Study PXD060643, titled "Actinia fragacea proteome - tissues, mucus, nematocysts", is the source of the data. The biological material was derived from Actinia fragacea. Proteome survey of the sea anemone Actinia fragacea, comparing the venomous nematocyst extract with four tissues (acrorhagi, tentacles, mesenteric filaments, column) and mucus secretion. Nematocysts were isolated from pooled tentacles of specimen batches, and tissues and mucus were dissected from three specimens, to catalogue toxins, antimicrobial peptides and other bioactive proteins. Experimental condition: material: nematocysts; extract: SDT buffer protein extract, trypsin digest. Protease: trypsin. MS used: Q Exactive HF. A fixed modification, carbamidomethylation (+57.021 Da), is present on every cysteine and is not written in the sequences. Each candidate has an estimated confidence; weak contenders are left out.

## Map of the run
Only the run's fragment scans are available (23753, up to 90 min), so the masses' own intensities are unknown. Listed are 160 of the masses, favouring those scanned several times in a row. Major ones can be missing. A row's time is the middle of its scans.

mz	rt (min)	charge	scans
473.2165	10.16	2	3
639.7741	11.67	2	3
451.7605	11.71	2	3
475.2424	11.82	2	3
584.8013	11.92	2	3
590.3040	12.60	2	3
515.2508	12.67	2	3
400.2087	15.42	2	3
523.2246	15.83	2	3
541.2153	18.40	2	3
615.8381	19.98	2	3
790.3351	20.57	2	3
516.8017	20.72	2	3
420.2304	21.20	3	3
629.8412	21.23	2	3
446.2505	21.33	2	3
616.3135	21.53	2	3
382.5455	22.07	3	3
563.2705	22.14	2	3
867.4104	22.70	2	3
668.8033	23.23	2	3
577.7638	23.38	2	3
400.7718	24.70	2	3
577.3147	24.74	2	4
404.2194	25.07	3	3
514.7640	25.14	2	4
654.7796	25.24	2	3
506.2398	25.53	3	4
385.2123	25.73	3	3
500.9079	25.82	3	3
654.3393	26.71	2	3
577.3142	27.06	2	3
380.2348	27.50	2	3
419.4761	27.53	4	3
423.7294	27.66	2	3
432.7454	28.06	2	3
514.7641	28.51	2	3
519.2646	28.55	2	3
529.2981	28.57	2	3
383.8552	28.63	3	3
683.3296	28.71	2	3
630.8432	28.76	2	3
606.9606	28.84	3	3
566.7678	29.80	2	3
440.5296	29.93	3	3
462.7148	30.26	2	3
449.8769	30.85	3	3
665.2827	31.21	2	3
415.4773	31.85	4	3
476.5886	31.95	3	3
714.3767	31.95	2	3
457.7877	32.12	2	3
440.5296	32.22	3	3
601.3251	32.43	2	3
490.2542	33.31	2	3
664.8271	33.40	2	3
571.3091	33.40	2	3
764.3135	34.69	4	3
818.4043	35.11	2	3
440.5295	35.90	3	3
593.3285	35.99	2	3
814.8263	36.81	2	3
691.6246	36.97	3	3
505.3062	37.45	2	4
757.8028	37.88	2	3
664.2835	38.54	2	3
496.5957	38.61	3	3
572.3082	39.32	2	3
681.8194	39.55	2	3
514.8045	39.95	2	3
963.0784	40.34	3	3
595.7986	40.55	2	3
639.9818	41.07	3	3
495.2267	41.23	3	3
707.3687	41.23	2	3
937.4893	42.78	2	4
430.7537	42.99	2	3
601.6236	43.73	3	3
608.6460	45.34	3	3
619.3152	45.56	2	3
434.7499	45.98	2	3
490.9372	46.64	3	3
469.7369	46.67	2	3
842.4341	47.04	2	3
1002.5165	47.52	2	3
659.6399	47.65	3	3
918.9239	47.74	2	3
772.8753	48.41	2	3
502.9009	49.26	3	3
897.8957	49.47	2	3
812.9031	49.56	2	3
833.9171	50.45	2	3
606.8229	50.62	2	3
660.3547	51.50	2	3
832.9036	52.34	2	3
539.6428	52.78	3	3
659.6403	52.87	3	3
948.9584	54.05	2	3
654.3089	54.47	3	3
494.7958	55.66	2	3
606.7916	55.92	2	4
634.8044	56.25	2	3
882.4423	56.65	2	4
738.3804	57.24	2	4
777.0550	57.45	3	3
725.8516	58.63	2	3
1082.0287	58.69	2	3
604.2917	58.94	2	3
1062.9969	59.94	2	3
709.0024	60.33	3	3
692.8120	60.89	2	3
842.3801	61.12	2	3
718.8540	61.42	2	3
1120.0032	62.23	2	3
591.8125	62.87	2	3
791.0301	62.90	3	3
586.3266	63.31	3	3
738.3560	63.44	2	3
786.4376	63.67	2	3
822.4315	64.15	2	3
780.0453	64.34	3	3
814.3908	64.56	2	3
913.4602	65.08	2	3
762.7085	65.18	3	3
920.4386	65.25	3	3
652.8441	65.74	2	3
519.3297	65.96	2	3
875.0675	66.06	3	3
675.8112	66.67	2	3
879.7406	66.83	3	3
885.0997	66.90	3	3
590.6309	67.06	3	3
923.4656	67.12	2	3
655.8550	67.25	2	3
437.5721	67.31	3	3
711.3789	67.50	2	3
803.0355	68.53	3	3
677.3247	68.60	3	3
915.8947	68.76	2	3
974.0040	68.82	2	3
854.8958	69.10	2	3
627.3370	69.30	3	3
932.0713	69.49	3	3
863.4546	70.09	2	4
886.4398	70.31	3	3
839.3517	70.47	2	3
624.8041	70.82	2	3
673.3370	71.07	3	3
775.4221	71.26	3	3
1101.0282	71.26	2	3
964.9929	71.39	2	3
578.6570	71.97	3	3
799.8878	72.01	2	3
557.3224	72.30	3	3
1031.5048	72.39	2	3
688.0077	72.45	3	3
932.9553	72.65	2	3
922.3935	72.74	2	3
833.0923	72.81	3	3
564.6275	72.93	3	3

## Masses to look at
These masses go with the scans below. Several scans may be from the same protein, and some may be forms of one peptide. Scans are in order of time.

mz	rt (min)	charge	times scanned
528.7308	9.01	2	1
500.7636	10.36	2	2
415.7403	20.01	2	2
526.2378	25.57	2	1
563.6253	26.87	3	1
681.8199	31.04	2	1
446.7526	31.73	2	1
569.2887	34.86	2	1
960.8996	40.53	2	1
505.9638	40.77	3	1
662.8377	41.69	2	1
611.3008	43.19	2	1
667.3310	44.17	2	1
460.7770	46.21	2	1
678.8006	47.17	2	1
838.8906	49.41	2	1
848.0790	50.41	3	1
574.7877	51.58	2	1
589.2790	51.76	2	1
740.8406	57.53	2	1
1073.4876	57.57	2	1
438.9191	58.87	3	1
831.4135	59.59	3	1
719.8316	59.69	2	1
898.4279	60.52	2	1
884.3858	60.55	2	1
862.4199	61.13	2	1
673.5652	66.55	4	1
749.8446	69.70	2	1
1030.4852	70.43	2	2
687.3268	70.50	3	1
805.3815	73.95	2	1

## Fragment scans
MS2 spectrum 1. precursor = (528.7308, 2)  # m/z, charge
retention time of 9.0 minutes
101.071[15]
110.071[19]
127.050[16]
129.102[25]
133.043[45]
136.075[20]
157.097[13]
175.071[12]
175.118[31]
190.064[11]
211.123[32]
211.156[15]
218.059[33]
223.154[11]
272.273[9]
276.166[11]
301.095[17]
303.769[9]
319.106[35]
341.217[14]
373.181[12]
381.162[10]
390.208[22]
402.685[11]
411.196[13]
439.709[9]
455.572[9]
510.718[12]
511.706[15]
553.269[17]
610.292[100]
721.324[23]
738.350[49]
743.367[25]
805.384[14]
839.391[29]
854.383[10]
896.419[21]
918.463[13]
Peptide call: CGTQNFSSR (near certain)
Fragment ions: y(5) (610.292), y(6) (738.350), a(1) (133.043), b(3) (319.106), b(2) (218.059), y(1) (175.118), y(7) (839.391), y(6)-NH3 (721.324), y(8) (896.419), b(3)-H2O (301.095), immonium Q (101.071), y(7)-H2O++ (411.196), SS internal (175.071), a(2) (190.064), y(8)-H2O++ (439.709)

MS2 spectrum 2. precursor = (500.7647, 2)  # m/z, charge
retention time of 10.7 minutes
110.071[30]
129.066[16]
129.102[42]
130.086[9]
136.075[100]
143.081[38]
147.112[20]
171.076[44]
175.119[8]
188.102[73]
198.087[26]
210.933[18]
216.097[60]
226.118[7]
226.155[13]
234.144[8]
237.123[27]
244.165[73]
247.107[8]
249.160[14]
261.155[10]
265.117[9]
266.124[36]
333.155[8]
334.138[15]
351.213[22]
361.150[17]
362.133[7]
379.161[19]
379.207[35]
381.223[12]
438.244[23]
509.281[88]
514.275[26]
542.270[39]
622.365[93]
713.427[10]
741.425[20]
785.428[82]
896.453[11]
Peptide call: NTYLAGHPK (near certain)
Fragment ions: immonium Y (136.075), y(6) (622.365), y(5) (509.281), y(7) (785.428), y(2) (244.165), a(2) (188.102), b(2) (216.097), y(1)-H2O (129.102), AGH internal (266.124), LAGH internal (379.207), immonium H (110.071), TY-CO internal (237.123), b(2)-H2O (198.087), y(4) (438.244), y(1) (147.112), b(3) (379.161), b(3)-H2O (361.150), AG internal (129.066), y(2)-H2O (226.155), y(3) (381.223), TY internal (265.117), y(1)-NH3 (130.086), TY-H2O internal (247.107), b(3)-NH3 (362.133)

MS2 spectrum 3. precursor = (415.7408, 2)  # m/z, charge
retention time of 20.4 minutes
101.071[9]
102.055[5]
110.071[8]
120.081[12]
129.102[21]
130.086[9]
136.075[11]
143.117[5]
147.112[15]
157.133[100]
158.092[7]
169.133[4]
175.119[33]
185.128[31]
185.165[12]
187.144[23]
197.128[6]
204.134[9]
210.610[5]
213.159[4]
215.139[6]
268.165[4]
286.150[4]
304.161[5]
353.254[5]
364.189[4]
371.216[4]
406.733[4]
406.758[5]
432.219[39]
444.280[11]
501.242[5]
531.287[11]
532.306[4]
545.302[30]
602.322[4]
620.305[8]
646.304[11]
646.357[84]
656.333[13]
Peptide call: ALTIQER (near certain)
Fragment ions: a(2) (157.133), y(3) (432.219), y(1) (175.119), b(2) (185.128), y(4) (545.302), LT-CO internal (187.144), immonium Q (101.071), y(1)-NH3 (158.092), LT internal (215.139), LT-H2O internal (197.128), y(2) (304.161), immonium E (102.055), b(3)-H2O (268.165), parent-H2O++ (406.733), y(2)-H2O (286.150), y(6)-H2O++ (371.216)

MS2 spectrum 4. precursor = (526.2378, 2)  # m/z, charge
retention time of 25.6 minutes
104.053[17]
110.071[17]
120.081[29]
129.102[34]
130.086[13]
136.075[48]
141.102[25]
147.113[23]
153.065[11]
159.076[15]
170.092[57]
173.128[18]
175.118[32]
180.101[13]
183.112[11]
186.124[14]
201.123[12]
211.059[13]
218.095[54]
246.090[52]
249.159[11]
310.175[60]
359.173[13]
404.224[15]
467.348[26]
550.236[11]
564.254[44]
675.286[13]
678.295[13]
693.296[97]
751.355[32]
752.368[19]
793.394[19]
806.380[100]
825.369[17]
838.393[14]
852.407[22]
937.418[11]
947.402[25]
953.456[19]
Peptide call: NMIECATGR (near certain)
Fragment ions: y(7) (806.380), y(6) (693.296), a(2) (218.095), b(2) (246.090), y(5) (564.254), y(1) (175.118), immonium M (104.053), y(4) (404.224), TG internal (159.076), b(3) (359.173), y(6)-H2O (675.286), y(8) (937.418)

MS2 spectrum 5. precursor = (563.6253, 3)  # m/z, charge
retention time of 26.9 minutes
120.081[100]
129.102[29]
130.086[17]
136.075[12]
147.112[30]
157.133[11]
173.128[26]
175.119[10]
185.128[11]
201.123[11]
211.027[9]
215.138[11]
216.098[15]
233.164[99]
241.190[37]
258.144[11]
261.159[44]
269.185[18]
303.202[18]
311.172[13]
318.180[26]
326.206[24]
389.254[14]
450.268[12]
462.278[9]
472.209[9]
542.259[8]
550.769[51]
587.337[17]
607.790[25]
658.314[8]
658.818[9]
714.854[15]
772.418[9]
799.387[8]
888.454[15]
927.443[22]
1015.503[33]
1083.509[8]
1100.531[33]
Peptide call: FIITNPDGNNKEQAK (very likely)
Fragment ions: immonium F (120.081), a(2) (233.164), y(10)++ (550.769), b(2) (261.159), y(10) (1100.531), y(1) (147.112), y(1)-H2O (129.102), y(11)++ (607.790), y(1)-NH3 (130.086), TN internal (216.098), y(8) (888.454), y(13)++ (714.854), KE internal (258.144), y(2)-NH3 (201.123), IT internal (215.138), y(12)++ M+1 (658.818), y(12)++ (658.314), y(10)-NH3++ (542.259), y(10)-NH3 (1083.509)

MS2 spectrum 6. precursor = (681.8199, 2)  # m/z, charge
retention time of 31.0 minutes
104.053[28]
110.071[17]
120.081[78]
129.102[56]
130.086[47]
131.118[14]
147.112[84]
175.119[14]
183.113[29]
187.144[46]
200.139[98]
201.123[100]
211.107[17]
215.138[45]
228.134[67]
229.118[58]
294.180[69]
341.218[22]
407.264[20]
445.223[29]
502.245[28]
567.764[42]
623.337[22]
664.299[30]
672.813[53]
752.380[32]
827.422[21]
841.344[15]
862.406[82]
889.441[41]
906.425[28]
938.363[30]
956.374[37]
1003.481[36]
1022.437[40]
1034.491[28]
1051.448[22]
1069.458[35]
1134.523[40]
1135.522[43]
Peptide call: EVMNHESELFK (near certain)
Fragment ions: a(2) (201.123), y(1) (147.112), immonium F (120.081), y(2) (294.180), b(2) (229.118), y(1)-H2O (129.102), parent-H2O++ (672.813), y(1)-NH3 (130.086), y(9) M+1 (1135.522), y(9)++ (567.764), y(7) (889.441), y(9) (1134.523), b(8) (956.374), y(8) (1003.481), b(9) (1069.458), y(6) (752.380), b(8)-H2O (938.363), y(7)++ (445.223), immonium M (104.053), y(8)++ (502.245), b(9)-H2O (1051.448), y(5) (623.337), y(3) (407.264), immonium H (110.071), b(2)-H2O (211.107)

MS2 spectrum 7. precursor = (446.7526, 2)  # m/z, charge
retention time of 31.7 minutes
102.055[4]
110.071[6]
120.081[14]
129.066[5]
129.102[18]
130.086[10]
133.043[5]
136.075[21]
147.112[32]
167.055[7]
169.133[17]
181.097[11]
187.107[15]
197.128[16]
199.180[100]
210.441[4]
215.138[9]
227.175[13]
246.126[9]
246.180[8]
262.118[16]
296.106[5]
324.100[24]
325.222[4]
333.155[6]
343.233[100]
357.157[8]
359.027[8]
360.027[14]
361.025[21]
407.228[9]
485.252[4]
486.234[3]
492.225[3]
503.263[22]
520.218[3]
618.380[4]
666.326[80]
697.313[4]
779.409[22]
Peptide call: LIYCPVK (near certain)
Fragment ions: y(3) (343.233), a(2) (199.180), y(5) (666.326), y(1) (147.112), YC internal (324.100), y(6) (779.409), y(4) (503.263), immonium Y (136.075), y(1)-H2O (129.102), PV-CO internal (169.133), PV internal (197.128), b(2) (227.175), y(1)-NH3 (130.086), y(2) (246.180), CPV internal (357.157), YC-CO internal (296.106), immonium C(cam) (133.043), y(3)-H2O (325.222), y(4)-H2O (485.252), YCPV internal (520.218), y(4)-NH3 (486.234)

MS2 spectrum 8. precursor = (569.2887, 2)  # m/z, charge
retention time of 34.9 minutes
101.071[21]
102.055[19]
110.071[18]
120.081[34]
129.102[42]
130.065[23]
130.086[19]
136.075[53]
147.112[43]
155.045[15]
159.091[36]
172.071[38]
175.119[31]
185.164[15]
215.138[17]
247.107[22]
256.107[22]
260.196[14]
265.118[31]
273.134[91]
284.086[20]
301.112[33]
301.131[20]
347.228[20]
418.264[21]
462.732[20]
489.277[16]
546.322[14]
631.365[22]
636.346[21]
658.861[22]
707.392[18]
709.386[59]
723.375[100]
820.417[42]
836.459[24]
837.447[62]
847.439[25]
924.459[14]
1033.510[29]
Peptide call: NWQYQASIK (near certain)
Fragment ions: a(2) (273.134), y(7) (837.447), y(6) (709.386), immonium Y (136.075), y(1) (147.112), y(7)-NH3 (820.417), y(1)-H2O (129.102), immonium W (159.091), y(4) (418.264), immonium Q (101.071), b(2) (301.131), y(3) (347.228), y(1)-NH3 (130.086), y(5) (546.322), y(2) (260.196)

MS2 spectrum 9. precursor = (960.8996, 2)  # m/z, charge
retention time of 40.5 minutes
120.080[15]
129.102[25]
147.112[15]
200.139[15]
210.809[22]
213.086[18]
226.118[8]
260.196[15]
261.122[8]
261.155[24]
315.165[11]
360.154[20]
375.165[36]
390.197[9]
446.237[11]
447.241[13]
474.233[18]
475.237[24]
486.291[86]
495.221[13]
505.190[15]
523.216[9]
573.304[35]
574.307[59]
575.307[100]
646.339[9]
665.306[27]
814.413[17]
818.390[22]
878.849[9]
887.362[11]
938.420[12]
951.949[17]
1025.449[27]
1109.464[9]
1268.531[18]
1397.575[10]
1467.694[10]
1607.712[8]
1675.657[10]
Peptide call: FPDYENESCISSTENK with an M+1 precursor (near certain)
Fragment ions: y(9) (1025.449), y(6) (665.306), y(1)-H2O (129.102), y(2) (261.155), b(3) (360.154), y(11) (1268.531), immonium F (120.080), y(1) (147.112), PDYE internal (505.190), a(4) (495.221), y(8) (938.420), y(12) (1397.575), y(14) (1675.657), y(3) (390.197), b(4) (523.216)

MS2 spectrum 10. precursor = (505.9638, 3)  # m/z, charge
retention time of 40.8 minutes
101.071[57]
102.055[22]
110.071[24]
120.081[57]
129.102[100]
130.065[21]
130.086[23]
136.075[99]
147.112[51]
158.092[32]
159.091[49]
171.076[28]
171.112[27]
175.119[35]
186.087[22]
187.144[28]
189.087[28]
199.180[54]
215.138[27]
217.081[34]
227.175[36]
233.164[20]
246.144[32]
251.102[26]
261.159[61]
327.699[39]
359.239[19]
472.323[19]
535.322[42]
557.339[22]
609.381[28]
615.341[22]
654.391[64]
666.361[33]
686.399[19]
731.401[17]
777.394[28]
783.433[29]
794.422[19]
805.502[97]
Peptide call: IGVQANQPVHIALR (very likely)
Fragment ions: y(7) (805.502), immonium Q (101.071), y(1) (175.119), y(1)-NH3 (158.092), y(5) (609.381), b(2) (171.112), immonium H (110.071), y(11)-NH3++ (615.341), y(3) (359.239), y(4) (472.323)

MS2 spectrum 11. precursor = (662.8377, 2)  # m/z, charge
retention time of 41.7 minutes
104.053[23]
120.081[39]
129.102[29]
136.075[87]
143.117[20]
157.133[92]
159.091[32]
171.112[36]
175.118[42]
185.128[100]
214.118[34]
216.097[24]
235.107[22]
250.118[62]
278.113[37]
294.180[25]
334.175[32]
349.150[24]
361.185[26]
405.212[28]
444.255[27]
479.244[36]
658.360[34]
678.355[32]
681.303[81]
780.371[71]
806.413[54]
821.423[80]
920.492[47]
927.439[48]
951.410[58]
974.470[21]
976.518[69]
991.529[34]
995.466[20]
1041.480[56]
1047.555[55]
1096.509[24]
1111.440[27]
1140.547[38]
Peptide call: AIVNFVSDGSTSK (very likely)
Fragment ions: b(2) (185.128), a(2) (157.133), y(7) (681.303), y(8) (780.371), y(10) (1041.480), y(9) (927.439), immonium F (120.081), y(11) (1140.547), y(5) (479.244), FVS internal (334.175), y(1)-H2O (129.102), VNF internal (361.185)

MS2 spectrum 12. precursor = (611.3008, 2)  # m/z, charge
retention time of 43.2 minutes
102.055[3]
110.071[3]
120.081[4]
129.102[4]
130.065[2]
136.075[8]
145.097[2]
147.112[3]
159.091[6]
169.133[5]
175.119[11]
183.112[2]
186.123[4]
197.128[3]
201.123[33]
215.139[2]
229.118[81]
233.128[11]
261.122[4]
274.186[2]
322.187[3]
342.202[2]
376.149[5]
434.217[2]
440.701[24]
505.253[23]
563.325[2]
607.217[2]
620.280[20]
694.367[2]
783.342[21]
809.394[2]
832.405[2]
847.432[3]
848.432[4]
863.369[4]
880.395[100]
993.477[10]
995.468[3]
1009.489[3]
Peptide call: VEIPYDACVR (near certain)
Fragment ions: y(7) (880.395), b(2) (229.118), a(2) (201.123), y(7)++ (440.701), y(4) (505.253), y(6) (783.342), y(5) (620.280), PY-CO internal (233.128), y(1) (175.119), y(8) (993.477), immonium Y (136.075), PYD internal (376.149), PY internal (261.122), y(7)-NH3 (863.369), immonium E (102.055), b(3) (342.202), y(2) (274.186), PYDAC internal (607.217), y(3) (434.217)

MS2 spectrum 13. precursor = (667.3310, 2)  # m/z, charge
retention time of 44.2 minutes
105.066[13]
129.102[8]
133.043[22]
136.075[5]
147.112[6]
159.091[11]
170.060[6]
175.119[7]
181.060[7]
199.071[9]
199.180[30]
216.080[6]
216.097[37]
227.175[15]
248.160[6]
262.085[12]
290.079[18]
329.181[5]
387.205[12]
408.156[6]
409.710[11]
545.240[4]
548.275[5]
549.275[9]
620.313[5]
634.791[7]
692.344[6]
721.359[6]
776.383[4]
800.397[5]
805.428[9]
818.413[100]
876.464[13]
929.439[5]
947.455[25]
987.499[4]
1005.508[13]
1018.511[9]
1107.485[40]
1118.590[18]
Peptide call: LLCEPTATWSR (near certain)
Fragment ions: y(7) (818.413), y(9) (1107.485), a(2) (199.180), y(8) (947.455), immonium C(cam) (133.043), CE internal (290.079), b(2) (227.175), b(3) (387.205), CE-CO internal (262.085), y(7)++ (409.710), immonium W (159.091), y(4) (549.275), y(1) (175.119), y(6) (721.359), y(7)-H2O (800.397), y(8)-H2O (929.439), y(5) (620.313), y(9)-H2O++ (545.240)

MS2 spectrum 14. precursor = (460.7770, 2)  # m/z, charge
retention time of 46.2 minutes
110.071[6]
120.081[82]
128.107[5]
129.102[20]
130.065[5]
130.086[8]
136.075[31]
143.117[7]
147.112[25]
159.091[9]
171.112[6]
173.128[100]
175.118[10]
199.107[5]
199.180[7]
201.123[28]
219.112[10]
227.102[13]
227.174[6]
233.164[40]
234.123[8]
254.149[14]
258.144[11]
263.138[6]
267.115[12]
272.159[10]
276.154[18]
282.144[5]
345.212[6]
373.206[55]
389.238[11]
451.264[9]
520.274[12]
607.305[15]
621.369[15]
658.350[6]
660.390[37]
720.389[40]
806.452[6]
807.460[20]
Peptide call: LFGTIIEK (near certain)
Fragment ions: immonium F (120.081), a(2) (233.164), y(6) (660.390), y(1) (147.112), y(1)-H2O (129.102), y(7) (807.460), y(2) (276.154), GTI-H2O internal (254.149), y(3) (389.238), y(2)-H2O (258.144), GTI internal (272.159), y(1)-NH3 (130.086)

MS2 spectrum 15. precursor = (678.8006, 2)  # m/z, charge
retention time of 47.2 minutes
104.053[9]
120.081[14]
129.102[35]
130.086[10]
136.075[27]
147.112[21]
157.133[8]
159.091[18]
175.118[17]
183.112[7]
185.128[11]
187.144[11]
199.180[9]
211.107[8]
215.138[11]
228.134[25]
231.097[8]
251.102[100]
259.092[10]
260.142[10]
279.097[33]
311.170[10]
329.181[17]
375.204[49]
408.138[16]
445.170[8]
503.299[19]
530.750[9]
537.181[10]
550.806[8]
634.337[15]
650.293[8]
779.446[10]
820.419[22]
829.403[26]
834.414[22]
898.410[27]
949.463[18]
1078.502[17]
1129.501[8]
Peptide call: DYEEWMKPMK (near certain)
Fragment ions: a(2) (251.102), y(3) (375.204), y(1)-H2O (129.102), b(2) (279.097), immonium Y (136.075), y(6) (820.419), y(1) (147.112), y(4) (503.299), y(7) (949.463), immonium W (159.091), y(8) (1078.502), b(3) (408.138), y(5) (634.337), y(2)-H2O (260.142), EE internal (259.092), b(4) (537.181), y(1)-NH3 (130.086), y(8)-H2O++ (530.750), immonium M (104.053), EEW internal (445.170), EE-CO internal (231.097)

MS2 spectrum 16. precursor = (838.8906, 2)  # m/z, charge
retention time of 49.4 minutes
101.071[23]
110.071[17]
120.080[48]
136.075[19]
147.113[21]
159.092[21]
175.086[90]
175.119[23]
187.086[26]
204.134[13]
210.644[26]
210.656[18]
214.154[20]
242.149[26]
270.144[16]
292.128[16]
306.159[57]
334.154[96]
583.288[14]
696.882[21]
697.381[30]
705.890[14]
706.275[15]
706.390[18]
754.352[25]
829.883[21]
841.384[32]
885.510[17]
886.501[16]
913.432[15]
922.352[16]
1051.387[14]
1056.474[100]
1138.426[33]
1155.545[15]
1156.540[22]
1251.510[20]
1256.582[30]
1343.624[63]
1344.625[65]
Peptide call: QLLALSEAEEECER (very likely)
Fragment ions: y(9) (1138.426), b(2) (242.149), a(1) (101.071), y(1) (175.119), parent-H2O++ (829.883), a(2) (214.154), y(10) (1251.510), y(7) (922.352), y(8) (1051.387)

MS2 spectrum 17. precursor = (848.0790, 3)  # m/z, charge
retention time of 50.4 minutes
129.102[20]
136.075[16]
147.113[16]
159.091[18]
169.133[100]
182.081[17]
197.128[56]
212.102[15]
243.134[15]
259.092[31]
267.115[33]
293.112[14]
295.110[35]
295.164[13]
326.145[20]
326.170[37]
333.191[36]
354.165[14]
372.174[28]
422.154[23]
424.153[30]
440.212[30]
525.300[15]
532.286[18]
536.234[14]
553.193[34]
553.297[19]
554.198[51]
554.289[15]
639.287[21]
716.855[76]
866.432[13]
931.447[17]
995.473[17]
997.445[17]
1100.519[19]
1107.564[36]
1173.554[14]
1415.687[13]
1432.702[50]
Peptide call: PVENLEEEGLPNNPNHNIAQWK (near certain)
Fragment ions: a(2) (169.133), y(12)++ (716.855), b(2) (197.128), y(12) (1432.702), b(3) (326.170), y(2) (333.191), y(9) (1107.564), EE internal (259.092), b(4) (440.212), LEE internal (372.174), PNN internal (326.145), y(1)-H2O (129.102), b(5) (553.297), y(19)-NH3++ (1100.519), immonium W (159.091), y(4) (532.286), y(17)++ (995.473), b(9) (997.445), y(1) (147.113), y(9)++ (554.289), LE internal (243.134), a(5) (525.300), PN internal (212.102), y(20)++ (1173.554), LEE-H2O internal (354.165), y(15)++ (866.432), y(12)-NH3 (1415.687)

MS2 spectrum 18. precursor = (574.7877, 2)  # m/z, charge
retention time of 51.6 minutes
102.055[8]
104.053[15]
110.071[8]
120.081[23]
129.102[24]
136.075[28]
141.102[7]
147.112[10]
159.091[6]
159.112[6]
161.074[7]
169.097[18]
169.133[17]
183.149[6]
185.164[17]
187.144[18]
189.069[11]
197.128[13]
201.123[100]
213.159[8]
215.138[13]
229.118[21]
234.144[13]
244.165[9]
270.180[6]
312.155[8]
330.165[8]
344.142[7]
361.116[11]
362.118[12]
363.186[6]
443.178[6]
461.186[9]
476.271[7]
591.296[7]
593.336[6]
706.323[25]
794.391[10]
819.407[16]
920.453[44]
Peptide call: DITLDDLESK (near certain)
Fragment ions: a(2) (201.123), y(8) (920.453), y(6) (706.323), y(1)-H2O (129.102), b(2) (229.118), IT-CO internal (187.144), y(7) (819.407), y(2) (234.144), IT internal (215.138), IT-H2O internal (197.128), y(1) (147.112), b(3) (330.165), b(3)-H2O (312.155), immonium E (102.055), y(4) (476.271), y(5) (591.296), LDD internal (344.142), y(3) (363.186)

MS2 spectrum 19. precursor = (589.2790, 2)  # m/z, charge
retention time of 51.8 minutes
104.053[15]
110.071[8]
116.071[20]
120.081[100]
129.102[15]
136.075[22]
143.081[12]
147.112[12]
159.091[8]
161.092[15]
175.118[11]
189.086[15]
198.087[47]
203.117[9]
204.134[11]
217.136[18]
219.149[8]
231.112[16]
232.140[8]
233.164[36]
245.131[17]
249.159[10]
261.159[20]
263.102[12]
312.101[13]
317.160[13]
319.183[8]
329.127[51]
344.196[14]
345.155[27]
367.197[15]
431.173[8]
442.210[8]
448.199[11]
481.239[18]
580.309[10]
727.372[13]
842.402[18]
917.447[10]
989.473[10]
Peptide call: STFDFVNYGK (near certain)
Fragment ions: immonium F (120.081), immonium Y (136.075), y(4) (481.239), y(7) (842.402), b(2) (189.086), y(1)-H2O (129.102), y(3) (367.197), a(2) (161.092), y(6) (727.372), y(1) (147.112), y(2) (204.134), y(5) (580.309), y(8) (989.473)

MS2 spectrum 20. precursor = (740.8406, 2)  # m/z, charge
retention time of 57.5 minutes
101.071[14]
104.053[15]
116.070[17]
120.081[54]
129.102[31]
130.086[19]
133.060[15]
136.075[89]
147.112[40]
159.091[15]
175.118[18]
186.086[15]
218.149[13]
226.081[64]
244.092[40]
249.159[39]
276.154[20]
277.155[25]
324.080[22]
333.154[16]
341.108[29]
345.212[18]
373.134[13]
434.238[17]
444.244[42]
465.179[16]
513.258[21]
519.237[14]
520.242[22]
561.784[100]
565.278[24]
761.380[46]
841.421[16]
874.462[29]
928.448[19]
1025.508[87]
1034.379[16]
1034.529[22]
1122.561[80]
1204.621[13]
Peptide call: ENDPPSYIMTWK (near certain)
Fragment ions: y(9)++ (561.784), immonium Y (136.075), y(8) (1025.508), y(9) (1122.561), b(2)-H2O (226.081), y(1) (147.112), b(2) (244.092), YI-CO internal (249.159), y(1)-H2O (129.102), b(3)-H2O (341.108), YI internal (277.155), y(4) (565.278), y(8)++ (513.258), y(7) (928.448), y(1)-NH3 (130.086), y(3) (434.238), y(6) (841.421), immonium M (104.053), immonium W (159.091)

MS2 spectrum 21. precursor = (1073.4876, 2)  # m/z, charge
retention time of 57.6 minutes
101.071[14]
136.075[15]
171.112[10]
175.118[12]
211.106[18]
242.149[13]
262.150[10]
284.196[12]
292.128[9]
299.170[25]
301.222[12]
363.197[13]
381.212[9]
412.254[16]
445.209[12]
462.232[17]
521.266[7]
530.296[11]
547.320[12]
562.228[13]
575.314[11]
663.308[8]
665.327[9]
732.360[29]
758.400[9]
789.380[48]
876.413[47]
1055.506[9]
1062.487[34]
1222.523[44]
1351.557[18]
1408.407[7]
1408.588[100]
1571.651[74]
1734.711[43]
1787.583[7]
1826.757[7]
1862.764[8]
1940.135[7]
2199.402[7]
Peptide call: IGLQYYGECWSGPNSATSR (near certain)
Fragment ions: y(13) (1408.588), y(14) (1571.651), y(8) (789.380), y(9) (876.413), y(11) (1222.523), y(15) (1734.711), y(10) (1062.487), y(7) (732.360), GLQ internal (299.170), y(12) (1351.557), GLQY internal (462.232), b(4) (412.254), immonium Y (136.075), immonium Q (101.071), y(3) (363.197), LQ internal (242.149), a(5) (547.320), y(1) (175.118), b(3) (284.196), b(5) (575.314), y(2) (262.150), b(2) (171.112), QY internal (292.128), y(16) (1862.764), y(5) (521.266)

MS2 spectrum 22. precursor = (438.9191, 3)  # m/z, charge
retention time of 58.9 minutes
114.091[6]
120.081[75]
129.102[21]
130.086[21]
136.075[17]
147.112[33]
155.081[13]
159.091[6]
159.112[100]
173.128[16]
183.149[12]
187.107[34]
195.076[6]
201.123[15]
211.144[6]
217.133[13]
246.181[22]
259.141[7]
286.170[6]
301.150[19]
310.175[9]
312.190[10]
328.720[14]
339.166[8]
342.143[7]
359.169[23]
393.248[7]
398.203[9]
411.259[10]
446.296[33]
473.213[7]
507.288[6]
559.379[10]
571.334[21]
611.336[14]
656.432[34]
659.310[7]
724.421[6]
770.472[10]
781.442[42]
Peptide call: SVNPFNPITVVK (near certain)
Fragment ions: a(2) (159.112), immonium F (120.081), y(6) (656.432), b(2) (187.107), y(1) (147.112), y(4) (446.296), NPF internal (359.169), y(2) (246.181), y(1)-H2O (129.102), y(1)-NH3 (130.086), b(3) (301.150), y(3)++ (173.128), TV internal (201.123), y(6)++ (328.720), PI-CO internal (183.149), y(7) (770.472), y(5) (559.379), PIT internal (312.190), PITV internal (411.259), b(4) (398.203), NPFN internal (473.213), b(6) (659.310), PI internal (211.144)

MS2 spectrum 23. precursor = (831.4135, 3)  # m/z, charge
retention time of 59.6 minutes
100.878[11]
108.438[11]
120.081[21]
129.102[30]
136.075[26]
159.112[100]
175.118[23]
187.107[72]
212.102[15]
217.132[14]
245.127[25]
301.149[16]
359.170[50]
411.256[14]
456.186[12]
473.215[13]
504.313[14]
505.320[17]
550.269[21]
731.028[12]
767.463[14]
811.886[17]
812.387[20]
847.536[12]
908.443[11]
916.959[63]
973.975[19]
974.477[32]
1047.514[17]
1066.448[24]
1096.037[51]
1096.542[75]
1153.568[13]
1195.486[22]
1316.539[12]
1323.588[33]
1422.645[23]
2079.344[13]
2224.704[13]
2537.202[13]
Peptide call: SVNPFNPITVVKEGNETDNFNR with an M+1 precursor (near certain)
Fragment ions: a(2) (159.112), y(19)++ M+1 (1096.542), b(2) (187.107), y(16)++ (916.959), y(19)++ (1096.037), NPF internal (359.170), y(11) (1323.588), y(17)++ M+1 (974.477), PF internal (245.127), y(9) (1066.448), y(12) (1422.645), y(1) (175.118), y(10) (1195.486), immonium F (120.081), y(4) (550.269), y(14)++ M+1 (812.387), y(17)++ (973.975), y(14)++ (811.886), y(18)++ (1047.514), b(3) (301.149), NP internal (212.102), PF-CO internal (217.132), PITV internal (411.256), NPFN internal (473.215), y(19)+++ (731.028), y(16)-NH3++ (908.443)

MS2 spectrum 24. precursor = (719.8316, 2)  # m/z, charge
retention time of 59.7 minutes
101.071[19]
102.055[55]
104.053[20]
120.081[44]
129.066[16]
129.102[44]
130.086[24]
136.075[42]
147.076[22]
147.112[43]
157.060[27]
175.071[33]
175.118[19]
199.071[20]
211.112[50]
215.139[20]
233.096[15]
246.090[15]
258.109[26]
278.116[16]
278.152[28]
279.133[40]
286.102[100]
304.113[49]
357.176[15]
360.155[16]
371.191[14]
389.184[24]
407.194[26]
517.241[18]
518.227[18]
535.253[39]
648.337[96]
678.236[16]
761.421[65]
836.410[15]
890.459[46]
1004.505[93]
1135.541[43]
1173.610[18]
Peptide call: SSEMNEILQEMK (near certain)
Fragment ions: b(3)-H2O (286.102), y(5) (648.337), y(8) (1004.505), y(6) (761.421), immonium E (102.055), b(3) (304.113), y(7) (890.459), y(1)-H2O (129.102), y(9) (1135.541), y(1) (147.112), y(4) (535.253), b(2) (175.071), y(2) (278.152), b(2)-H2O (157.060), y(3) (407.194), QE internal (258.109), y(1)-NH3 (130.086), y(3)-H2O (389.184), a(2) (147.076), immonium M (104.053), immonium Q (101.071), y(4)-NH3 (518.227), y(4)-H2O (517.241), b(6) (678.236), NEI internal (357.176), MN internal (246.090), LQE internal (371.191)

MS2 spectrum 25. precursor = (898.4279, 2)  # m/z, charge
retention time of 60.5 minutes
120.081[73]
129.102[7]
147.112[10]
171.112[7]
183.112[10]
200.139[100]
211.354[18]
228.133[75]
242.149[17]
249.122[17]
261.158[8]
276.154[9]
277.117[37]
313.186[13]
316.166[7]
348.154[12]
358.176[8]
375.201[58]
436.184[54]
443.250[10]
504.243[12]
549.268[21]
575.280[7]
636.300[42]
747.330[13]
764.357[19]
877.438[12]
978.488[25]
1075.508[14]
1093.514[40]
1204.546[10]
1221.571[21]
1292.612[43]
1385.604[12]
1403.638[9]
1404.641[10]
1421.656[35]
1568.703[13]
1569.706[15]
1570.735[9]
Peptide call: NLFEAQDTLQSICEK (near certain)
Fragment ions: a(2) (200.139), b(2) (228.133), immonium F (120.081), b(3) (375.201), y(3) (436.184), y(11) (1292.612), y(5) (636.300), y(9) (1093.514), FE internal (277.117), y(12) (1421.656), y(8) (978.488), y(10) (1221.571), y(4) (549.268), y(6) (764.357), LQ internal (242.149), FE-CO internal (249.122), y(9)-H2O (1075.508), y(6)-NH3 (747.330), b(4) (504.243), y(7) (877.438), FEA internal (348.154), y(10)-NH3 (1204.546), y(1) (147.112), y(12)-H2O M+1 (1404.641), y(12)-H2O (1403.638), y(2) (276.154), b(3)-NH3 (358.176), LF internal (261.158), y(1)-H2O (129.102), b(5) (575.280)

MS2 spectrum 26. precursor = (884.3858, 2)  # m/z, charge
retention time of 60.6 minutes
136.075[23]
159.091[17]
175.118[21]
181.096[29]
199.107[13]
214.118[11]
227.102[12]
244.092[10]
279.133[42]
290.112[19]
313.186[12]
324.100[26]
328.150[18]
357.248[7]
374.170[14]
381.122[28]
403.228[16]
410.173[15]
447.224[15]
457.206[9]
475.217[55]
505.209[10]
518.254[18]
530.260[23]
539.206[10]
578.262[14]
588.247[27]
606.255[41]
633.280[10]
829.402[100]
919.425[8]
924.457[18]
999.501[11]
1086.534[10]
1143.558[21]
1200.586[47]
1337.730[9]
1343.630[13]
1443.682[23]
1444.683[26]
Peptide call: YCGWGGSGIPVDDLDR with an M+1 precursor (very likely)
Fragment ions: y(7) (829.402), y(12) (1200.586), b(3) (381.122), y(14) M+1 (1444.683), b(2) (324.100), immonium Y (136.075), y(14) (1443.682), y(11) (1143.558), y(1) (175.118), y(4) (518.254), immonium W (159.091), y(3) (403.228), y(9) (999.501), y(5) (633.280), y(10) (1086.534)

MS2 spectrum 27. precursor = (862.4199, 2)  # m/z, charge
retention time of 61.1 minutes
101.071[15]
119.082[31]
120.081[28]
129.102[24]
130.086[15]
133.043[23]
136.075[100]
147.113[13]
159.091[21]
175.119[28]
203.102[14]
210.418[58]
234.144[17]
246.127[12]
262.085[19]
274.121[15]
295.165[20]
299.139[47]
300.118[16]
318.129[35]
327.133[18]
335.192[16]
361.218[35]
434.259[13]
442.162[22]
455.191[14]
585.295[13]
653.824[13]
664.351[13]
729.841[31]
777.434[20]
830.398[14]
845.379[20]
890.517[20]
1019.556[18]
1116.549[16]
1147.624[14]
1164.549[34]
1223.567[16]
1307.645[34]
Peptide call: TTDVCQELLTEVSTK (very likely)
Fragment ions: b(3) (318.129), y(11) (1307.645), y(1)-H2O (129.102), immonium C(cam) (133.043), y(8) (890.517), y(7) (777.434), y(9) (1019.556), b(3)-H2O (300.118), y(3) (335.192), immonium Q (101.071), y(1)-NH3 (130.086), y(10) (1147.624), b(2) (203.102), y(4) (434.259), y(1) (147.113), y(6) (664.351)

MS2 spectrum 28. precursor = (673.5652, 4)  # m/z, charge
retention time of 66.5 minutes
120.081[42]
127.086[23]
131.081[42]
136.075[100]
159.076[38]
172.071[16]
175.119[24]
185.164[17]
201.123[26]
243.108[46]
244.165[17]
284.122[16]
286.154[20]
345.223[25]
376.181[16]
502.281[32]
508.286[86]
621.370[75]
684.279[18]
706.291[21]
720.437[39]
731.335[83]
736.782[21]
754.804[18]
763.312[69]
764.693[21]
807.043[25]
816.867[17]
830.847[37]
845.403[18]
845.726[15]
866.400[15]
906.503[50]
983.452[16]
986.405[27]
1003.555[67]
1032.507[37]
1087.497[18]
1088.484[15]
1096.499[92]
Peptide call: not identified

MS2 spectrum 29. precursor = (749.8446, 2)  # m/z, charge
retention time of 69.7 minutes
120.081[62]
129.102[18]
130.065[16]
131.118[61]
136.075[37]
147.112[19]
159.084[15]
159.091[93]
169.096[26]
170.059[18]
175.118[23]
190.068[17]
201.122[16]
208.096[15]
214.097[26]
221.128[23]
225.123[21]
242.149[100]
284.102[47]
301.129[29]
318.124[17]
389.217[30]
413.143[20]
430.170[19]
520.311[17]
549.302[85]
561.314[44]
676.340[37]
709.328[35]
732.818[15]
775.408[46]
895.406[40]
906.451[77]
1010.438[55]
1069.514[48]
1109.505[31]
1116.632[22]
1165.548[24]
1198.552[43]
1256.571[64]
Peptide call: WNEYMVDLICR (near certain)
Fragment ions: immonium W (159.091), y(7) (906.451), y(8) (1069.514), b(2)-NH3 (284.102), y(6) (775.408), y(4) (561.314), y(9) (1198.552), y(5) (676.340), immonium Y (136.075), b(2) (301.129), y(1) (175.118), b(3)-NH3 (413.143), b(3) (430.170), y(2)-NH3 (318.124)

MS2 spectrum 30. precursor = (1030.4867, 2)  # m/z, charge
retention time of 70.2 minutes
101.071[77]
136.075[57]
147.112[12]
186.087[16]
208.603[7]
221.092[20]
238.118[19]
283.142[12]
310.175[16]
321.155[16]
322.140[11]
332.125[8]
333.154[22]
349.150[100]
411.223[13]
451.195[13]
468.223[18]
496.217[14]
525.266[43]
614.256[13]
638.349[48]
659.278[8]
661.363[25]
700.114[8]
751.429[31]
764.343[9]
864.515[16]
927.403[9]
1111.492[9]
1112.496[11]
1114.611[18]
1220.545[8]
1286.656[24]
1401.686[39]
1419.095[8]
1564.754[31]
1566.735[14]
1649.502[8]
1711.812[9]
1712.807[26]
Peptide call: YGQFYDGDSYIILNTYK (near certain)
Fragment ions: b(3) (349.150), immonium Q (101.071), immonium Y (136.075), y(5) (638.349), y(4) (525.266), y(12) (1401.686), y(13) (1564.754), y(6) (751.429), y(11) (1286.656), GQF internal (333.154), b(2) (221.092), a(4) (468.223), y(9) (1114.611), a(3) (321.155), y(2) (310.175), GQ internal (186.087), y(7) (864.515), b(4) (496.217), y(3) (411.223), y(1) (147.112), y(14) (1711.812), b(5) (659.278), b(3)-NH3 (332.125)

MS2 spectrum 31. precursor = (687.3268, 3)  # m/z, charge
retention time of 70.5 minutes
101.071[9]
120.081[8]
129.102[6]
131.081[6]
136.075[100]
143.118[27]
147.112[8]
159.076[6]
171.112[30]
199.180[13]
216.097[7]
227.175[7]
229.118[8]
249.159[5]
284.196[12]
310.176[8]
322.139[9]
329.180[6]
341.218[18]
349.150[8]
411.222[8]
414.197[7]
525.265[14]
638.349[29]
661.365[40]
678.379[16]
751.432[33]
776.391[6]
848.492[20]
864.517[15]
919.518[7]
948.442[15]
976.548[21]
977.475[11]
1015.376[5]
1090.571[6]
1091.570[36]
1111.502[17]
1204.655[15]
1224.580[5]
The same neutral mass as scan 30, in a different charge state and at about the same time. Recurring here: scan 30's b(3), y(1), y(2), y(3), y(4), y(5), y(6) and y(7).
Peptide call: YGQFYDGDSYIILNTYK (near certain)
Fragment ions: immonium Y (136.075), y(6) (751.432), y(5) (638.349), ILN internal (341.218), y(7) (864.517), y(4) (525.265), immonium Q (101.071), y(3) (411.222), immonium F (120.081), y(1) (147.112), b(3) (349.150), y(2) (310.176), LNT internal (329.180), y(1)-H2O (129.102), b(9)-H2O (1015.376)

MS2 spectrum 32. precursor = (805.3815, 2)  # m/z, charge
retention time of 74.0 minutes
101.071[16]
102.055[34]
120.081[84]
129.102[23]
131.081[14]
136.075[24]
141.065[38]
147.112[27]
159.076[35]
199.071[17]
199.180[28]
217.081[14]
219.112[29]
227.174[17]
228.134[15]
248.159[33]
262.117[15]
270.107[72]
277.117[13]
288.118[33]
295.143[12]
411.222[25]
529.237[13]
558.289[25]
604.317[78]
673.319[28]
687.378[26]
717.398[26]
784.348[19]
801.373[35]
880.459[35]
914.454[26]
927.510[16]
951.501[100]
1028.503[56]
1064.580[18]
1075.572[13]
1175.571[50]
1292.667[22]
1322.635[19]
Peptide call: ASEFFNLQDFYTK (near certain)
Fragment ions: immonium F (120.081), b(3)-H2O (270.107), y(8) (1028.503), y(9) (1175.571), b(2)-H2O (141.065), b(2) (159.076), y(6) (801.373), immonium E (102.055), y(2) (248.159), b(3) (288.118), y(5) (673.319), y(1) (147.112), y(7) (914.454), y(4) (558.289), y(3) (411.222), immonium Y (136.075), y(1)-H2O (129.102), y(6)-NH3 (784.348), y(10) (1322.635), SE-H2O internal (199.071), immonium Q (101.071), NL internal (228.134), FN internal (262.117), SE internal (217.081), a(2) (131.081), EF internal (277.117), FF internal (295.143)

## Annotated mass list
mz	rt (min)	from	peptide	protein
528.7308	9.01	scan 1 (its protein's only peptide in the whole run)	CGTQNFSSR	RNA-binding protein 5-like (A0A6P8J1A0) (rests on one peptide)
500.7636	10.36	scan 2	NTYLAGHPK	FK506-binding protein 5-like (A0A6P8HFQ2)
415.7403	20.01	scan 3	ALTIQER	Uncharacterized protein LOC116307200 (A0A6P8J5M3)
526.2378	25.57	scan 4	NMIECATGR	Phospholipase A2 (A0A6P8HBI3)
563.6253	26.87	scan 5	FIITNPDGNNKEQAK	26S proteasome non-ATPase regulatory subunit 6 (A0A6P8I749)
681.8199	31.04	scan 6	EVMNHESELFK	Gelsolin-like protein 1 (A0A6P8IEX9)
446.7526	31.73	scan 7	LIYCPVK	FK506-binding protein 5-like (A0A6P8HFQ2)
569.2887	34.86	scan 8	NWQYQASIK	26S proteasome non-ATPase regulatory subunit 6 (A0A6P8I749)
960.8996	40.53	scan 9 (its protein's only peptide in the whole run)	FPDYENESCISSTENK with an M+1 precursor	Uncharacterized protein LOC116301887 (A0A6P8IJK5) (rests on one peptide)
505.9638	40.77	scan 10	IGVQANQPVHIALR	NADH dehydrogenase [ubiquinone] 1 alpha subcomplex subunit 8 (A0A6P8HVU3)
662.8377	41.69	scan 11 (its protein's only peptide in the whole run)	AIVNFVSDGSTSK	Uncharacterized protein LOC116301887 (A0A6P8IJK5) (rests on one peptide)
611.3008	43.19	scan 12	VEIPYDACVR	FK506-binding protein 5-like (A0A6P8HFQ2)
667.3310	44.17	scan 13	LLCEPTATWSR	Exportin-2 (A0A6P8HKY8)
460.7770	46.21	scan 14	LFGTIIEK	Exportin-2 (A0A6P8HKY8)
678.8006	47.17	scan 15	DYEEWMKPMK	FK506-binding protein 5-like (A0A6P8HFQ2)
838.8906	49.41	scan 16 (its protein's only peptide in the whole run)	QLLALSEAEEECER	Protein PTHB1-like (A0A6P8HB92) (rests on one peptide)
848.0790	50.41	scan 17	PVENLEEEGLPNNPNHNIAQWK	26S proteasome non-ATPase regulatory subunit 6 (A0A6P8I749)
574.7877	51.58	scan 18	DITLDDLESK	NADH dehydrogenase [ubiquinone] 1 alpha subcomplex subunit 8 (A0A6P8HVU3)
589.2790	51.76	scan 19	STFDFVNYGK	Phospholipase A2 (A0A6P8HBI3)
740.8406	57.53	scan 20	ENDPPSYIMTWK	FK506-binding protein 5-like (A0A6P8HFQ2)
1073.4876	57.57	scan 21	IGLQYYGECWSGPNSATSR	Uncharacterized protein LOC116308488 (A0A6P8JAM1)
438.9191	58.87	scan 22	SVNPFNPITVVK	Gelsolin-like protein 1 (A0A6P8IEX9)
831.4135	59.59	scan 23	SVNPFNPITVVKEGNETDNFNR with an M+1 precursor	Gelsolin-like protein 1 (A0A6P8IEX9)
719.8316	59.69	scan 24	SSEMNEILQEMK	a variant or close relative of Uncharacterized protein LOC116307200 (A0A6P8J5M3)
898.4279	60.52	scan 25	NLFEAQDTLQSICEK	Exportin-2 (A0A6P8HKY8)
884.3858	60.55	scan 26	YCGWGGSGIPVDDLDR with an M+1 precursor	Phospholipase A2 (A0A6P8HBI3)
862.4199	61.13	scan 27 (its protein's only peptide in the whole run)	TTDVCQELLTEVSTK	Baculoviral IAP repeat-containing protein 6-like isoform X1 (A0A6P8HTA6) (rests on one peptide)
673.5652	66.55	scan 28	no label	-
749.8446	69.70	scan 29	WNEYMVDLICR	Uncharacterized protein LOC116308488 (A0A6P8JAM1)
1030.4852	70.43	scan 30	YGQFYDGDSYIILNTYK	Gelsolin-like protein 1 (A0A6P8IEX9)
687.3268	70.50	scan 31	YGQFYDGDSYIILNTYK	Gelsolin-like protein 1 (A0A6P8IEX9)
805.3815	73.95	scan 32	ASEFFNLQDFYTK	Exportin-2 (A0A6P8HKY8)

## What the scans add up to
- Scans 2, 7, 12, 15 and 20: 5 peptides of FK506-binding protein 5-like (LOC116290839, A0A6P8HFQ2, Actinia tenebrosa). These scans cover residues 462-471, 483-492, 521-527, 540-551 and 611-619 of its 643 residues.
- Scans 3 and 24: 2 peptides of Uncharacterized protein LOC116307200 (LOC116307200, A0A6P8J5M3, Actinia tenebrosa) or of its close relatives.
- Scans 4, 19 and 26: 3 peptides of Phospholipase A2 (LOC116290831, A0A6P8HBI3, Actinia tenebrosa). These scans cover residues 60-94 of its 174 residues.
- Scans 5, 8 and 17: 3 peptides of 26S proteasome non-ATPase regulatory subunit 6 (LOC116298743, A0A6P8I749, Actinia tenebrosa). These scans cover residues 2-38 and 363-371 of its 389 residues.
- Scans 6, 22, 23, 30 and 31: 4 peptides of Gelsolin-like protein 1 (LOC116300251, A0A6P8IEX9, Actinia tenebrosa). These scans cover residues 66-82, 130-140 and 345-366 of its 369 residues.
- Scans 9 and 11: 2 peptides of Uncharacterized protein LOC116301887 (LOC116301887, A0A6P8IJK5, Actinia tenebrosa). These scans cover residues 784-799 and 1042-1054 of its 1591 residues.
- Scans 10 and 18: 2 peptides of NADH dehydrogenase [ubiquinone] 1 alpha subcomplex subunit 8 (LOC116296624, A0A6P8HVU3, Actinia tenebrosa). These scans cover residues 7-16 and 114-127 of its 128 residues.
- Scans 13, 14, 25 and 32: 4 peptides of Exportin-2 (LOC116290462, A0A6P8HKY8, Actinia tenebrosa). These scans cover residues 330-344, 449-461, 813-820 and 845-855 of its 966 residues.
- Scans 21 and 29: 2 peptides of Uncharacterized protein LOC116308488 (LOC116308488, A0A6P8JAM1, Actinia tenebrosa). These scans cover residues 80-90 and 103-121 of its 308 residues.